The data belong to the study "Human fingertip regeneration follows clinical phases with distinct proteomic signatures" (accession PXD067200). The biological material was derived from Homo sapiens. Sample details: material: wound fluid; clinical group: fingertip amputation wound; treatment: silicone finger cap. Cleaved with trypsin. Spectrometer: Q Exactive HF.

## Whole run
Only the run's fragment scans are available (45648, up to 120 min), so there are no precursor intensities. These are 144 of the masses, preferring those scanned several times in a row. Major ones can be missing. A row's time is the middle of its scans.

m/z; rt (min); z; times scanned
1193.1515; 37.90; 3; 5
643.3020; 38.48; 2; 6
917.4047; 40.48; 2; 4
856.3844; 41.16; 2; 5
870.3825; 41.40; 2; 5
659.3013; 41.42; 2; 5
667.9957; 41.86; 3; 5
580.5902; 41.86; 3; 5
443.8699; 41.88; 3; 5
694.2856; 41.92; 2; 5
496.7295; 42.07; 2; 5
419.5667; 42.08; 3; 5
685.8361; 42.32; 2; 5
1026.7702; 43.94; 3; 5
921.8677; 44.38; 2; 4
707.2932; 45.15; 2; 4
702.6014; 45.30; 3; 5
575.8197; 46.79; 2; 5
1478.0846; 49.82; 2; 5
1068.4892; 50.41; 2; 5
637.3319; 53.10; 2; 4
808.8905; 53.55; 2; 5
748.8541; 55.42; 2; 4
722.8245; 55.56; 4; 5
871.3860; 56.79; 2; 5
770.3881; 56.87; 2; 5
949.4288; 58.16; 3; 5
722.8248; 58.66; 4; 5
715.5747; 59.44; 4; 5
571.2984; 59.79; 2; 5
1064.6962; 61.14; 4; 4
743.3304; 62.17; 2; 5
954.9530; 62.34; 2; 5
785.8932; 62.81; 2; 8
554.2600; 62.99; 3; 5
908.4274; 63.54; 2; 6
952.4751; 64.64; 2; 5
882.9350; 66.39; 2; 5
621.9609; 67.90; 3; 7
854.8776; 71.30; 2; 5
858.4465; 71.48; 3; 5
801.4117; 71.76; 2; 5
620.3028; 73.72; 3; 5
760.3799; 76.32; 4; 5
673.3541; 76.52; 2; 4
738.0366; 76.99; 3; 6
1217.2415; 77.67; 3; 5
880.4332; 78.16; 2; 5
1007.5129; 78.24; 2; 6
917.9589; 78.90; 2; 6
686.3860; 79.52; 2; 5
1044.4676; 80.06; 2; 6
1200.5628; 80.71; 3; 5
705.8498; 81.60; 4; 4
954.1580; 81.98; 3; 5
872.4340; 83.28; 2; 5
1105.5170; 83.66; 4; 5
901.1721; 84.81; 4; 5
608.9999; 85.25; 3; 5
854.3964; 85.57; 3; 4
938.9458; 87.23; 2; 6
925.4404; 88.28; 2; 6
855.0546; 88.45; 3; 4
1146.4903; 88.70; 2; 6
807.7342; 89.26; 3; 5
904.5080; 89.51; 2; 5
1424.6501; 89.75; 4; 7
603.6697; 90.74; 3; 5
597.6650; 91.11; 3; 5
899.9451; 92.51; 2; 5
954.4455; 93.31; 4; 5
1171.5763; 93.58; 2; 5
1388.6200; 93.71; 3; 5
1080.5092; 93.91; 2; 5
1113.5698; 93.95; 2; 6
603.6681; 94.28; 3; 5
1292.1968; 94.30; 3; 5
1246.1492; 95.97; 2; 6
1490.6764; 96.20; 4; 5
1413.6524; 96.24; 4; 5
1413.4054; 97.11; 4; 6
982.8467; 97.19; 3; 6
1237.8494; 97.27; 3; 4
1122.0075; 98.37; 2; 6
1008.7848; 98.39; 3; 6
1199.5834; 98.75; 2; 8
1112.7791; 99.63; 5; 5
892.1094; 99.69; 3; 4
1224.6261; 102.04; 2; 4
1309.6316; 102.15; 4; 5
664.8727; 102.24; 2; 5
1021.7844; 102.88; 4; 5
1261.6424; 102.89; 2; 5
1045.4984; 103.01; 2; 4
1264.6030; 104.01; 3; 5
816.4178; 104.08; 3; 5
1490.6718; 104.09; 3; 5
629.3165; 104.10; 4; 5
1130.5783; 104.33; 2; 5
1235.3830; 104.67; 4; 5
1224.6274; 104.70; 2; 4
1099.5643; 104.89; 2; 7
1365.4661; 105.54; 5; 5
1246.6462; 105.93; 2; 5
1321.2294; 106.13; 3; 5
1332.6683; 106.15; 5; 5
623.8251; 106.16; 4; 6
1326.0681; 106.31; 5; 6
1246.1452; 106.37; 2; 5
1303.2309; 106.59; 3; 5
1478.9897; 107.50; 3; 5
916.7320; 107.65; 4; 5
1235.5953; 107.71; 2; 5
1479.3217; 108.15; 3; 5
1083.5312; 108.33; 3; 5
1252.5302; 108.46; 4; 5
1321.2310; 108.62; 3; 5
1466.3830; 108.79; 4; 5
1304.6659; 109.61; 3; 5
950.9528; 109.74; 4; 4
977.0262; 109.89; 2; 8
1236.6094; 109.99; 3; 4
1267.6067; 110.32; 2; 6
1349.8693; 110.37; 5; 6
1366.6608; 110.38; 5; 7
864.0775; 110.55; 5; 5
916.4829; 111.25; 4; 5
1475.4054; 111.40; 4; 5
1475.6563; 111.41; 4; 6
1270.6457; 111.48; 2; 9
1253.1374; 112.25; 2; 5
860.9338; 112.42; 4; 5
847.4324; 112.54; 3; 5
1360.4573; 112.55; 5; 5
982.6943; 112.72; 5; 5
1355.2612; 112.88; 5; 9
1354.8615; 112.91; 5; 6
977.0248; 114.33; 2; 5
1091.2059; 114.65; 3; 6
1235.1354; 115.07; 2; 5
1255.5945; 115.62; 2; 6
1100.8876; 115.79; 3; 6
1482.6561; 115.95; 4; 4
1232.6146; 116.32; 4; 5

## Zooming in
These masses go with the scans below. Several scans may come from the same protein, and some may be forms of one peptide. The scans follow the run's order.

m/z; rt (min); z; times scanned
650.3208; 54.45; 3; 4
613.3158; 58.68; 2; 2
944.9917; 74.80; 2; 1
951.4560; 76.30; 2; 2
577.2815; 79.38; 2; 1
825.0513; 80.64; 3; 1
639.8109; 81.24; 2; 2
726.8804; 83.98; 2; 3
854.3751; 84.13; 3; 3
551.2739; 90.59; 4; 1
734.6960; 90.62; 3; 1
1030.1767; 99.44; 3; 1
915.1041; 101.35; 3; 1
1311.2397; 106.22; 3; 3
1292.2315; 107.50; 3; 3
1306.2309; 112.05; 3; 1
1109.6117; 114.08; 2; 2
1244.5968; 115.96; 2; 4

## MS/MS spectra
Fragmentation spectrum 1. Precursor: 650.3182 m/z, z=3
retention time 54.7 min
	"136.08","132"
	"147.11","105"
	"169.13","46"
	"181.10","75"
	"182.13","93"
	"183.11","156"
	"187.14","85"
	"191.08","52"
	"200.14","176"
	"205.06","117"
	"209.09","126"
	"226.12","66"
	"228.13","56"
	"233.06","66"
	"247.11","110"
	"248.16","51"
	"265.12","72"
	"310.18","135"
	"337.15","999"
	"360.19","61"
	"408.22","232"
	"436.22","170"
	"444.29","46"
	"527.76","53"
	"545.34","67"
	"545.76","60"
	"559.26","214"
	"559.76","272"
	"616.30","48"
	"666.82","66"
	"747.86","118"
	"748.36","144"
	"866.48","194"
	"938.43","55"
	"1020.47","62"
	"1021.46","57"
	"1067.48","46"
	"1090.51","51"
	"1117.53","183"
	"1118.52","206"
Likeliest peptide: EPQVYTLPPS[Formyl]REEM[Oxidation]TK
Assignment confidence: 0.35
From: Immunoglobulin heavy constant gamma 2 (IGHG2, P01859) (or a close relative), if the peptide is right
Fragment annotation: 147.11 [y(1)] | 248.16 [y(2)] | 1021.46 [y(8)] | 1118.52 [y(9)] | 559.76 [y(9)++] | 616.30 [y(10)++] | 666.82 [y(11)++] | 748.36 [y(12)++] | 527.76 [y(9)-CH4SO++] | 209.09 [b(2)-H2O] | 337.15 [b(3)-H2O] | 436.22 [b(4)-H2O] | 200.14 [QV-CO internal] | 226.12 [PQ internal] | 228.13 [QV internal] | 247.11 [YT-H2O internal] | 265.12 [YT internal] | 136.08 [imm(Y)]

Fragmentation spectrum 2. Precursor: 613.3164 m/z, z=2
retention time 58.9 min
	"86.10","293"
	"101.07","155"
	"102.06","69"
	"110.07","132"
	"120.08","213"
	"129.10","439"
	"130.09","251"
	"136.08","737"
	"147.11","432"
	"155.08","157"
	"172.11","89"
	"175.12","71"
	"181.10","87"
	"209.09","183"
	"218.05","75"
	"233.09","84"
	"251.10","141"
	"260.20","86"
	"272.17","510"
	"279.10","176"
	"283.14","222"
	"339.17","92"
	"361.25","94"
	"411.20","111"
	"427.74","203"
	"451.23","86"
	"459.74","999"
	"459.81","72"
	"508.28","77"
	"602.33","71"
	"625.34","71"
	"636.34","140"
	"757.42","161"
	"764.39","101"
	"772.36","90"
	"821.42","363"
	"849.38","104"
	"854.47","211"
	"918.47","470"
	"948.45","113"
Likeliest peptide: [Gln->pyro-Glu]-QPVPGQQM[Oxidation]TLK
Assignment confidence: 0.99
From: Complement C3 (C3, P01024)
Fragment annotation: 147.11 [y(1)] | 260.20 [y(2)] | 361.25 [y(3)] | 508.28 [y(4)] | 636.34 [y(5)] | 764.39 [y(6)] | 821.42 [y(7)] | 918.47 [y(8)] | 459.74 [y(8)++] | 209.09 [b(2)] | 129.10 [y(1)-H2O] | 130.09 [y(1)-NH3] | 757.42 [y(7)-CH4SO] | 854.47 [y(8)-CH4SO] | 427.74 [y(8)-CH4SO++] | 451.23 [y(8)-NH3++] | 181.10 [a(2)] | 155.08 [PG internal] | 283.14 [PGQ internal] | 411.20 [PGQQ internal] | 86.10 [imm(L/I)] | 101.07 [imm(Q)]

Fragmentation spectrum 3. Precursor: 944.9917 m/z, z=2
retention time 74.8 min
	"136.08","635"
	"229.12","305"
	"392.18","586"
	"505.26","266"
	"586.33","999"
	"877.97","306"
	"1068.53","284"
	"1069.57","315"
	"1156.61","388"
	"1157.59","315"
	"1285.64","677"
Likeliest peptide: DIYLVEYSLSTSPFVR
Assignment confidence: 0.90
From: Beta-1,3-galactosyl-O-glycosyl-glycoprotein beta-1,6-N-acetylglucosaminyltransferase 4 (GCNT4, Q9P109)
Fragment annotation: 1156.61 [y(10)] | 1285.64 [y(11)] | 229.12 [b(2)] | 392.18 [b(3)] | 505.26 [b(4)] | 586.33 [b(5)-H2O] | 136.08 [imm(Y)]

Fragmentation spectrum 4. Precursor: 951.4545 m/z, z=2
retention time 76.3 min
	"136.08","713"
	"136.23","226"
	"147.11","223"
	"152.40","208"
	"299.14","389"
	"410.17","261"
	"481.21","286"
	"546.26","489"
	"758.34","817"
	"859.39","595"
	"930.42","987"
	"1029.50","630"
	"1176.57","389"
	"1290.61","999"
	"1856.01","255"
Likeliest peptide: YYTAINFVATPDEQNR
Assignment confidence: 0.90
From: Attractin (ATRN, O75882)
Fragment annotation: 546.26 [y(4)] | 758.34 [y(6)] | 859.39 [y(7)] | 930.42 [y(8)] | 1029.50 [y(9)] | 1176.57 [y(10)] | 1290.61 [y(11)] | 410.17 [b(3)-H2O] | 481.21 [b(4)-H2O] | 299.14 [a(2)] | 136.08 [imm(Y)]

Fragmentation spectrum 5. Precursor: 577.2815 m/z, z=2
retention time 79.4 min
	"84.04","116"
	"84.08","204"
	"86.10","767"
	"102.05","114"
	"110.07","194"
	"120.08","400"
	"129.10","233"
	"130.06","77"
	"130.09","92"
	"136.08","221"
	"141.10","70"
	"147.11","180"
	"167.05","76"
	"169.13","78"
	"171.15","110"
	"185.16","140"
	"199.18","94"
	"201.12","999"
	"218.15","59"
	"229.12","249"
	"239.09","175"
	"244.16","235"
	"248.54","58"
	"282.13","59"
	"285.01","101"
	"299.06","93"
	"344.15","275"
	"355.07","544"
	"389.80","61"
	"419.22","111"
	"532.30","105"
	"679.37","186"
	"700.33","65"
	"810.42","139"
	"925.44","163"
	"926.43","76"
Likeliest peptide: DLDMFINASK
Assignment confidence: 0.99
From: Attractin (ATRN, O75882)
Fragment annotation: 147.11 [y(1)] | 419.22 [y(4)] | 532.30 [y(5)] | 679.37 [y(6)] | 810.42 [y(7)] | 925.44 [y(8)] | 229.12 [b(2)] | 344.15 [b(3)] | 129.10 [y(1)-H2O] | 130.09 [y(1)-NH3] | 201.12 [a(2)] | 84.08 [imm(K-NH3)] | 86.10 [imm(L/I)] | 120.08 [imm(F)]

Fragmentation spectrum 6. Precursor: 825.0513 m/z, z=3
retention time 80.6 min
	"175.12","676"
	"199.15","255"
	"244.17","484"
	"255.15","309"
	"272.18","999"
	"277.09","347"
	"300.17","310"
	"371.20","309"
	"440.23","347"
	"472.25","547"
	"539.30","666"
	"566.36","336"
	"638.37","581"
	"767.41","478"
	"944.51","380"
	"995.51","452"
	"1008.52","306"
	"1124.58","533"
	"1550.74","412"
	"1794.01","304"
Likeliest peptide: WLAEM[Oxidation]EM[Oxidation]PDTLEDLEVVQHR
Assignment confidence: 0.90
From: Spectrin beta chain, erythrocytic (SPTB, P11277)
Fragment annotation: 175.12 [y(1)] | 440.23 [y(3)] | 539.30 [y(4)] | 638.37 [y(5)] | 767.41 [y(6)] | 995.51 [y(8)] | 1124.58 [y(9)] | 300.17 [b(2)] | 371.20 [b(3)] | 272.18 [a(2)] | 277.09 [EM[Oxidation] internal]

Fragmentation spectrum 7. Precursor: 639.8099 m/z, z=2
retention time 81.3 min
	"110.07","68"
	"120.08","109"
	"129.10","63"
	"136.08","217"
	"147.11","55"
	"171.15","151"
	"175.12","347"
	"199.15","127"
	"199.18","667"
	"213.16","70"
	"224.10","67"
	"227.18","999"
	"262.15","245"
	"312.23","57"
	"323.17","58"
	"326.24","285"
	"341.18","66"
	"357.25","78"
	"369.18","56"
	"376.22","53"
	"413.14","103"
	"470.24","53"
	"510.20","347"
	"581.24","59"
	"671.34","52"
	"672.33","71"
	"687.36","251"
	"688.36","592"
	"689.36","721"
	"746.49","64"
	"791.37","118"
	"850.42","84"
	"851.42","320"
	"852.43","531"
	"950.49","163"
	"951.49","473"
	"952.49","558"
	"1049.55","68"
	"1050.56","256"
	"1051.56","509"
Likeliest peptide: GPSVFPLAPC[Trioxidation]SR
Assignment confidence: 0.90
From: Immunoglobulin heavy constant gamma 2 (IGHG2, P01859) (or a close relative)
Fragment annotation: 175.12 [y(1)] | 262.15 [y(2)] | 413.14 [y(3)] | 510.20 [y(4)] | 581.24 [y(5)] | 791.37 [y(7)] | 341.18 [b(4)] | 224.10 [b(3)-H2O] | 323.17 [b(4)-H2O] | 470.24 [b(5)-H2O] | 120.08 [imm(F)]

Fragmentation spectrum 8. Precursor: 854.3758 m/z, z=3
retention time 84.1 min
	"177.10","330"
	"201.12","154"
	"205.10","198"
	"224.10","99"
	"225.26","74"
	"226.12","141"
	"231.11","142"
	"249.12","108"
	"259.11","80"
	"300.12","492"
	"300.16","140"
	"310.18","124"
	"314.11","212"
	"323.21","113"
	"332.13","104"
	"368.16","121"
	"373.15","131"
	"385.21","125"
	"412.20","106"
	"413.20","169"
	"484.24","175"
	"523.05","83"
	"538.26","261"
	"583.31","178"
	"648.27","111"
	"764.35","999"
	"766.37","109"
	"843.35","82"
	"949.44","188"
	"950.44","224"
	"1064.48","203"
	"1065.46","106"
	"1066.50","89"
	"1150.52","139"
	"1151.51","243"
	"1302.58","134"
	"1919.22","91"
Likeliest peptide: GFYPSDISVEWESN[Deamidated]GQPENNYK
Assignment confidence: 0.85
From: Immunoglobulin heavy constant gamma 2 (IGHG2, P01859)
Fragment annotation: 310.18 [y(2)] | 538.26 [y(4)] | 764.35 [y(6)] | 949.44 [y(8)] | 1064.48 [y(9)] | 1151.51 [y(10)] | 205.10 [b(2)] | 368.16 [b(3)] | 177.10 [a(2)] | 201.12 [IS internal] | 226.12 [QP internal] | 300.12 [PSD internal] | 413.20 [PSDI internal]

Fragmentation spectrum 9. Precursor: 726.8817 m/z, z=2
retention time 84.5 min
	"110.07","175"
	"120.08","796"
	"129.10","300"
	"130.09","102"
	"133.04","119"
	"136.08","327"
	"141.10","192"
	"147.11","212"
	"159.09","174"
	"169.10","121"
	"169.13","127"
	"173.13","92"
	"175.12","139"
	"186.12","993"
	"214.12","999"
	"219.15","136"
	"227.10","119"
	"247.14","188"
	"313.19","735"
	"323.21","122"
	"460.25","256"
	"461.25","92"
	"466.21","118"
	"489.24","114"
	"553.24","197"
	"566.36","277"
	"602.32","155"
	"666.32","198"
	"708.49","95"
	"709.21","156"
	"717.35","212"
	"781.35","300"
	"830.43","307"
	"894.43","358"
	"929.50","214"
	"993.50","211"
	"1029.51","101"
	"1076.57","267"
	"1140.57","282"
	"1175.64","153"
Likeliest peptide: NVVFVIDISGSM[Oxidation]R
Assignment confidence: 0.99
From: Inter-alpha-trypsin inhibitor heavy chain H1 (ITIH1, P19827)
Fragment annotation: 175.12 [y(1)] | 466.21 [y(4)] | 553.24 [y(5)] | 666.32 [y(6)] | 781.35 [y(7)] | 894.43 [y(8)] | 993.50 [y(9)] | 1140.57 [y(10)] | 214.12 [b(2)] | 313.19 [b(3)] | 460.25 [b(4)] | 602.32 [y(6)-CH4SO] | 717.35 [y(7)-CH4SO] | 830.43 [y(8)-CH4SO] | 929.50 [y(9)-CH4SO] | 1076.57 [y(10)-CH4SO] | 1175.64 [y(11)-CH4SO] | 186.12 [a(2)] | 219.15 [VF-CO internal] | 247.14 [VF internal] | 120.08 [imm(F)]

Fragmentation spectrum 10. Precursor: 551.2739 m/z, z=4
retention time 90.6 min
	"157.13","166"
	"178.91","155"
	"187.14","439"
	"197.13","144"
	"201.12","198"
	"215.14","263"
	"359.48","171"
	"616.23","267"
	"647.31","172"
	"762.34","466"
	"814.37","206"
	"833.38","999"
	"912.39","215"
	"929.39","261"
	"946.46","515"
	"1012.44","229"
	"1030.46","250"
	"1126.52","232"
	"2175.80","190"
Likeliest peptide: ITDLEHFAESLIADEHYAK
Assignment confidence: 0.90
From: Spectrin alpha chain, erythrocytic 1 (SPTA1, P02549)
Fragment annotation: 647.31 [y(5)] | 762.34 [y(6)] | 833.38 [y(7)] | 946.46 [y(8)] | 215.14 [b(2)] | 201.12 [y(2)-NH3] | 197.13 [b(2)-H2O] | 187.14 [a(2)]

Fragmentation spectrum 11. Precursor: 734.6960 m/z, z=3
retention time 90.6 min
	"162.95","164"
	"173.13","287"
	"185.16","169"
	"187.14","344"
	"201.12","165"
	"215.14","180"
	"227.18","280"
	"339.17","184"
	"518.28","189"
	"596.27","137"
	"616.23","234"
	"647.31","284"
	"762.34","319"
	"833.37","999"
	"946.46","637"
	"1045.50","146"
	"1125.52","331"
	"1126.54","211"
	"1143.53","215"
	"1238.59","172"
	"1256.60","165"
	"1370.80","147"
The same neutral mass as scan 10, in a different charge state and at about the same time. Recurring here: scan 10's b(2), y(5), y(6), y(7) and y(8).
Likeliest peptide: ITDLEHFAESLIADEHYAK
Assignment confidence: 0.90
From: Spectrin alpha chain, erythrocytic 1 (SPTA1, P02549)
Fragment annotation: 518.28 [y(4)] | 647.31 [y(5)] | 762.34 [y(6)] | 833.37 [y(7)] | 946.46 [y(8)] | 215.14 [b(2)] | 1143.53 [b(10)] | 1256.60 [b(11)] | 201.12 [y(2)-NH3] | 1125.52 [b(10)-H2O] | 1238.59 [b(11)-H2O] | 187.14 [a(2)] | 227.18 [LI internal]

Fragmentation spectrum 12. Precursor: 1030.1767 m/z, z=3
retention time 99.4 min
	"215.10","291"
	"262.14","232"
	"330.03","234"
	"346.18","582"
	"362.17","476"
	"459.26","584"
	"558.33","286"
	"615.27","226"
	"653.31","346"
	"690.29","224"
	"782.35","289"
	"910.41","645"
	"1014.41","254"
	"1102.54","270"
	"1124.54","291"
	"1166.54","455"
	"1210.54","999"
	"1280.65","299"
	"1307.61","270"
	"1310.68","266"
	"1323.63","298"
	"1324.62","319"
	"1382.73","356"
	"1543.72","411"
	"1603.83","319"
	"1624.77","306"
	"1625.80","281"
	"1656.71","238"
Likeliest peptide: VVM[Oxidation]LVIFGHC[Carbamidomethyl]PLYGYISNVQEYDLDK
Assignment confidence: 0.90
From: Attractin (ATRN, O75882)
Fragment annotation: 262.14 [y(2)] | 653.31 [y(5)] | 782.35 [y(6)] | 910.41 [y(7)] | 1210.54 [y(10)] | 1323.63 [y(11)] | 1543.72 [y(13)] | 346.18 [b(3)] | 459.26 [b(4)] | 558.33 [b(5)] | 1382.73 [b(12)]

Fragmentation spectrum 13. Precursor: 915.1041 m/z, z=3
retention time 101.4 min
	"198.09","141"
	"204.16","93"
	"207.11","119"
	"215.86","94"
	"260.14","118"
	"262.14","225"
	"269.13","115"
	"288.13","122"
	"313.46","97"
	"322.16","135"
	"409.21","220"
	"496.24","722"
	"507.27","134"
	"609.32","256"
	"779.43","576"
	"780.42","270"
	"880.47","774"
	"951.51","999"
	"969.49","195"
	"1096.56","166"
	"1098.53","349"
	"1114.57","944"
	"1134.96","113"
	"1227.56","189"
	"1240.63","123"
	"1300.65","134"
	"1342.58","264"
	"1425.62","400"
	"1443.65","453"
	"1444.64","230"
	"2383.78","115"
Likeliest peptide: AGSAFAVHDLEEDTWYATGILSFDK
Assignment confidence: 0.99
From: Haptoglobin (HP, P00738)
Fragment annotation: 262.14 [y(2)] | 409.21 [y(3)] | 496.24 [y(4)] | 609.32 [y(5)] | 779.43 [y(7)] | 880.47 [y(8)] | 951.51 [y(9)] | 1114.57 [y(10)] | 1300.65 [y(11)] | 969.49 [b(10)] | 1098.53 [b(11)] | 1227.56 [b(12)] | 1342.58 [b(13)] | 1443.65 [b(14)] | 1096.56 [y(10)-H2O] | 198.09 [b(3)-H2O] | 269.13 [b(4)-H2O] | 1425.62 [b(14)-H2O] | 260.14 [TW-CO internal] | 288.13 [TW internal]

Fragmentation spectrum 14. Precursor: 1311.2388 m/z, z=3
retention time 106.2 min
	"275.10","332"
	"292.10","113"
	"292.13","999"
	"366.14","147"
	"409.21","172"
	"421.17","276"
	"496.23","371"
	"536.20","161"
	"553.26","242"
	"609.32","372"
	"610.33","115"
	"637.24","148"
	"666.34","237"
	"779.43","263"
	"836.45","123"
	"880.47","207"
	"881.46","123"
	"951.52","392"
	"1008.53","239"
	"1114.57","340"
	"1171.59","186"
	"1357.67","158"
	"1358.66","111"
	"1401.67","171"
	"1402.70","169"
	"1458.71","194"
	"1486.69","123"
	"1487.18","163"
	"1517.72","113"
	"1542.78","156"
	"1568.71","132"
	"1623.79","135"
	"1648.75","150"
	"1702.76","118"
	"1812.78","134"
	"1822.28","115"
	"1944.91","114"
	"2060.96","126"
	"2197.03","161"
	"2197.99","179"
Likeliest peptide: no peptide assigned

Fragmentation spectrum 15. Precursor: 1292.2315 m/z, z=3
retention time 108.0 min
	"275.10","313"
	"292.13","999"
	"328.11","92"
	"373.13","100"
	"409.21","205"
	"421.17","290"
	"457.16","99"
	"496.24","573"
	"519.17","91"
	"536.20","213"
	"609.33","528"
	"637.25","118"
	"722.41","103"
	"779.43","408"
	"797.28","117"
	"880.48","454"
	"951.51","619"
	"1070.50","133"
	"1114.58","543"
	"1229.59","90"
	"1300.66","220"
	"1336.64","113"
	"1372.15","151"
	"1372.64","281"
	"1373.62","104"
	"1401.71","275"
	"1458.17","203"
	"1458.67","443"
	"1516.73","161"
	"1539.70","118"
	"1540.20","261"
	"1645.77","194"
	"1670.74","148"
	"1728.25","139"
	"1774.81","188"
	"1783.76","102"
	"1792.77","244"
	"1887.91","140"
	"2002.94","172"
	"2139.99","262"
Against scan 13, this peptide measures about 1131.38 Da heavier. Shared peaks include scan 13's y(3), y(4), y(5), y(7), y(8), y(9), y(10) and y(11).
Likeliest peptide: YQEDTC[Carbamidomethyl]YGDAGSAFAVHDLEEDTWYATGILSFDK
Assignment confidence: 0.99
From: Haptoglobin (HP, P00738)
Fragment annotation: 409.21 [y(3)] | 496.24 [y(4)] | 609.33 [y(5)] | 722.41 [y(6)] | 779.43 [y(7)] | 880.48 [y(8)] | 951.51 [y(9)] | 1114.58 [y(10)] | 1300.66 [y(11)] | 1401.71 [y(12)] | 1516.73 [y(13)] | 1645.77 [y(14)] | 1774.81 [y(15)] | 1887.91 [y(16)] | 2002.94 [y(17)] | 2139.99 [y(18)] | 1070.50 [y(18)++] | 1336.64 [y(24)++] | 1372.15 [y(25)++] | 1458.17 [y(27)++] | 1539.70 [y(28)++] | 292.13 [b(2)] | 421.17 [b(3)] | 536.20 [b(4)] | 637.25 [b(5)] | 797.28 [b(6)] | 1783.76 [y(32)-NH3++] | 275.10 [b(2)-NH3] | 519.17 [b(4)-NH3] | 373.13 [QED internal] | 1458.67 [y(27)++ isotope] | 1540.20 [y(28)++ isotope]

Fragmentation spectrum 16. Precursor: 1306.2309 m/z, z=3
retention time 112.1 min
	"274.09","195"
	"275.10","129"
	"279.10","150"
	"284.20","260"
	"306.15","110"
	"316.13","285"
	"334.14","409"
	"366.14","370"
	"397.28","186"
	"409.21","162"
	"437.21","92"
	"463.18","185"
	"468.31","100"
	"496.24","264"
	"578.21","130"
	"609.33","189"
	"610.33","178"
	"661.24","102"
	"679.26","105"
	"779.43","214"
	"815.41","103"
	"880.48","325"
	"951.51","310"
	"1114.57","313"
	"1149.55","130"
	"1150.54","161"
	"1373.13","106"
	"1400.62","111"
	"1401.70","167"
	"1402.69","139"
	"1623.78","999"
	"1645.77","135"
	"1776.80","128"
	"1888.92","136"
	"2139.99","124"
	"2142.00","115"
Likeliest peptide: [Acetyl]-YQEDTC[Carbamidomethyl]YGDAGSAFAVHDLEEDTWYATGILSFDK
Assignment confidence: 0.40
From: Haptoglobin (HP, P00738), if the peptide is right
Fragment annotation: 409.21 [y(3)] | 496.24 [y(4)] | 609.33 [y(5)] | 779.43 [y(7)] | 880.48 [y(8)] | 951.51 [y(9)] | 1114.57 [y(10)] | 1401.70 [y(12)] | 1645.77 [y(14)] | 2139.99 [y(18)] | 334.14 [b(2)] | 463.18 [b(3)] | 578.21 [b(4)] | 679.26 [b(5)] | 316.13 [b(2)-H2O] | 661.24 [b(5)-H2O] | 306.15 [a(2)] | 284.20 [GIL internal]

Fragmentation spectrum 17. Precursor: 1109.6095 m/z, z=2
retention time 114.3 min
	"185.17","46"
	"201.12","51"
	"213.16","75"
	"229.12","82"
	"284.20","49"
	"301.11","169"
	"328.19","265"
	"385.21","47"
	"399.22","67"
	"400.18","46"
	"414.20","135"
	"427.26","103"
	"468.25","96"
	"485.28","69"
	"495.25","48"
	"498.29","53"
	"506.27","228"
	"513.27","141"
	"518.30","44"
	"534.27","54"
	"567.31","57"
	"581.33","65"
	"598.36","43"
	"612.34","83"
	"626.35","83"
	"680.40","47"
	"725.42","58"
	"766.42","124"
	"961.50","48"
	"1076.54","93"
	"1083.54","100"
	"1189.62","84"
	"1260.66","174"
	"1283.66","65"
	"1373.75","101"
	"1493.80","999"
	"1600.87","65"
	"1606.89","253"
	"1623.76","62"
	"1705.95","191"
Likeliest peptide: GQDLVVLPLSITTDFIPSFR
Assignment confidence: 0.90
From: Complement C3 (C3, P01024)
Fragment annotation: 506.27 [y(4)] | 766.42 [y(6)] | 1083.54 [y(9)] | 1283.66 [y(11)] | 1493.80 [y(13)] | 1606.89 [y(14)] | 1705.95 [y(15)] | 301.11 [b(3)] | 414.20 [b(4)] | 513.27 [b(5)] | 612.34 [b(6)] | 725.42 [b(7)] | 495.25 [b(5)-H2O] | 185.17 [LV-CO internal] | 201.12 [LS internal] | 213.16 [LV internal] | 229.12 [DL internal] | 328.19 [DLV internal] | 427.26 [DLVV internal]

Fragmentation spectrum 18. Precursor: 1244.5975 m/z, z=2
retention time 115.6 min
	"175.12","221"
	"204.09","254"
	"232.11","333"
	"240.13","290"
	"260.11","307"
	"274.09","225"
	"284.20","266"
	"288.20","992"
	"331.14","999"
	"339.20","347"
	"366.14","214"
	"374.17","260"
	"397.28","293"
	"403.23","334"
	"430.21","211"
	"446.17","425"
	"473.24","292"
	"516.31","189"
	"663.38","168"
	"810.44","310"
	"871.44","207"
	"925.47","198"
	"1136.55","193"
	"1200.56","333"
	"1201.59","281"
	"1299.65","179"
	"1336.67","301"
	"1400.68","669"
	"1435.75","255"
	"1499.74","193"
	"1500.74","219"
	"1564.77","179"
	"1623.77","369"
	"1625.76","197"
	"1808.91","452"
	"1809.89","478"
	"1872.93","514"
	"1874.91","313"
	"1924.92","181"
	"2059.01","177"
Likeliest peptide: GIC[Carbamidomethyl]VADPFEVTVM[Oxidation]QDFFIDLR
Assignment confidence: 0.99
From: Complement C3 (C3, P01024)
Fragment annotation: 175.12 [y(1)] | 288.20 [y(2)] | 403.23 [y(3)] | 516.31 [y(4)] | 663.38 [y(5)] | 810.44 [y(6)] | 925.47 [y(7)] | 1200.56 [y(9)] | 1299.65 [y(10)] | 1400.68 [y(11)] | 1499.74 [y(12)] | 1872.93 [y(15)] | 2059.01 [y(17)] | 331.14 [b(3)] | 430.21 [b(4)] | 1435.75 [y(12)-CH4SO] | 1808.91 [y(15)-CH4SO] | 232.11 [C[Carbamidomethyl]V-CO internal] | 260.11 [C[Carbamidomethyl]V internal] | 374.17 [PFE internal] | 446.17 [C[Carbamidomethyl]VAD internal] | 473.24 [PFEV internal] | 1500.74 [y(12) isotope]

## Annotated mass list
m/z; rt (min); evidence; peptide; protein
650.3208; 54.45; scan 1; EPQVYTLPPS[Formyl]REEM[Oxidation]TK (only a guess); IGHG2 (or a close relative), if the peptide is right
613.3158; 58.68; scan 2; [Gln->pyro-Glu]-QPVPGQQM[Oxidation]TLK; C3
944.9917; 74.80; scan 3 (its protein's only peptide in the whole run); DIYLVEYSLSTSPFVR; GCNT4 (rests on one peptide)
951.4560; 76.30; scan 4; YYTAINFVATPDEQNR; ATRN
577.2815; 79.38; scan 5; DLDMFINASK; ATRN
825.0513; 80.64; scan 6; WLAEM[Oxidation]EM[Oxidation]PDTLEDLEVVQHR; SPTB
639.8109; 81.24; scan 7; GPSVFPLAPC[Trioxidation]SR; IGHG2 (or a close relative)
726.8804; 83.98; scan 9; NVVFVIDISGSM[Oxidation]R; ITIH1
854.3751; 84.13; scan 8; GFYPSDISVEWESN[Deamidated]GQPENNYK; IGHG2
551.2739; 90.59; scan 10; ITDLEHFAESLIADEHYAK; SPTA1
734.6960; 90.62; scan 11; ITDLEHFAESLIADEHYAK; SPTA1
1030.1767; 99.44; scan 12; VVM[Oxidation]LVIFGHC[Carbamidomethyl]PLYGYISNVQEYDLDK; ATRN
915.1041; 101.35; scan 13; AGSAFAVHDLEEDTWYATGILSFDK; HP
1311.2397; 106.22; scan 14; unknown; -
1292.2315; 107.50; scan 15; YQEDTC[Carbamidomethyl]YGDAGSAFAVHDLEEDTWYATGILSFDK; HP
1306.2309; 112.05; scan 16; [Acetyl]-YQEDTC[Carbamidomethyl]YGDAGSAFAVHDLEEDTWYATGILSFDK (only a guess); HP, if the peptide is right
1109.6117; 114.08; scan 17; GQDLVVLPLSITTDFIPSFR; C3
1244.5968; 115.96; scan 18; GIC[Carbamidomethyl]VADPFEVTVM[Oxidation]QDFFIDLR; C3

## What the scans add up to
- Scans 2, 17 and 18: 3 peptides of Complement C3 (C3, P01024). These scans cover residues 511-530, 574-584 and 814-834 of its 1663 residues.
- Scans 4, 5 and 12: 3 peptides of Attractin (ATRN, O75882). These scans cover residues 459-484 and 1176-1201 of its 1429 residues.
- Scans 7 and 8: 2 peptides of Immunoglobulin heavy constant gamma 2 (IGHG2, P01859). These scans cover residues 5-16 and 250-271 of its 395 residues. 1 of the peptides could also come from a close relative. Scan 1 may belong here too.
- Scans 13 and 15: 2 peptides of Haptoglobin (HP, P00738). These scans cover residues 346-379 of its 406 residues. Scan 16 may belong here too.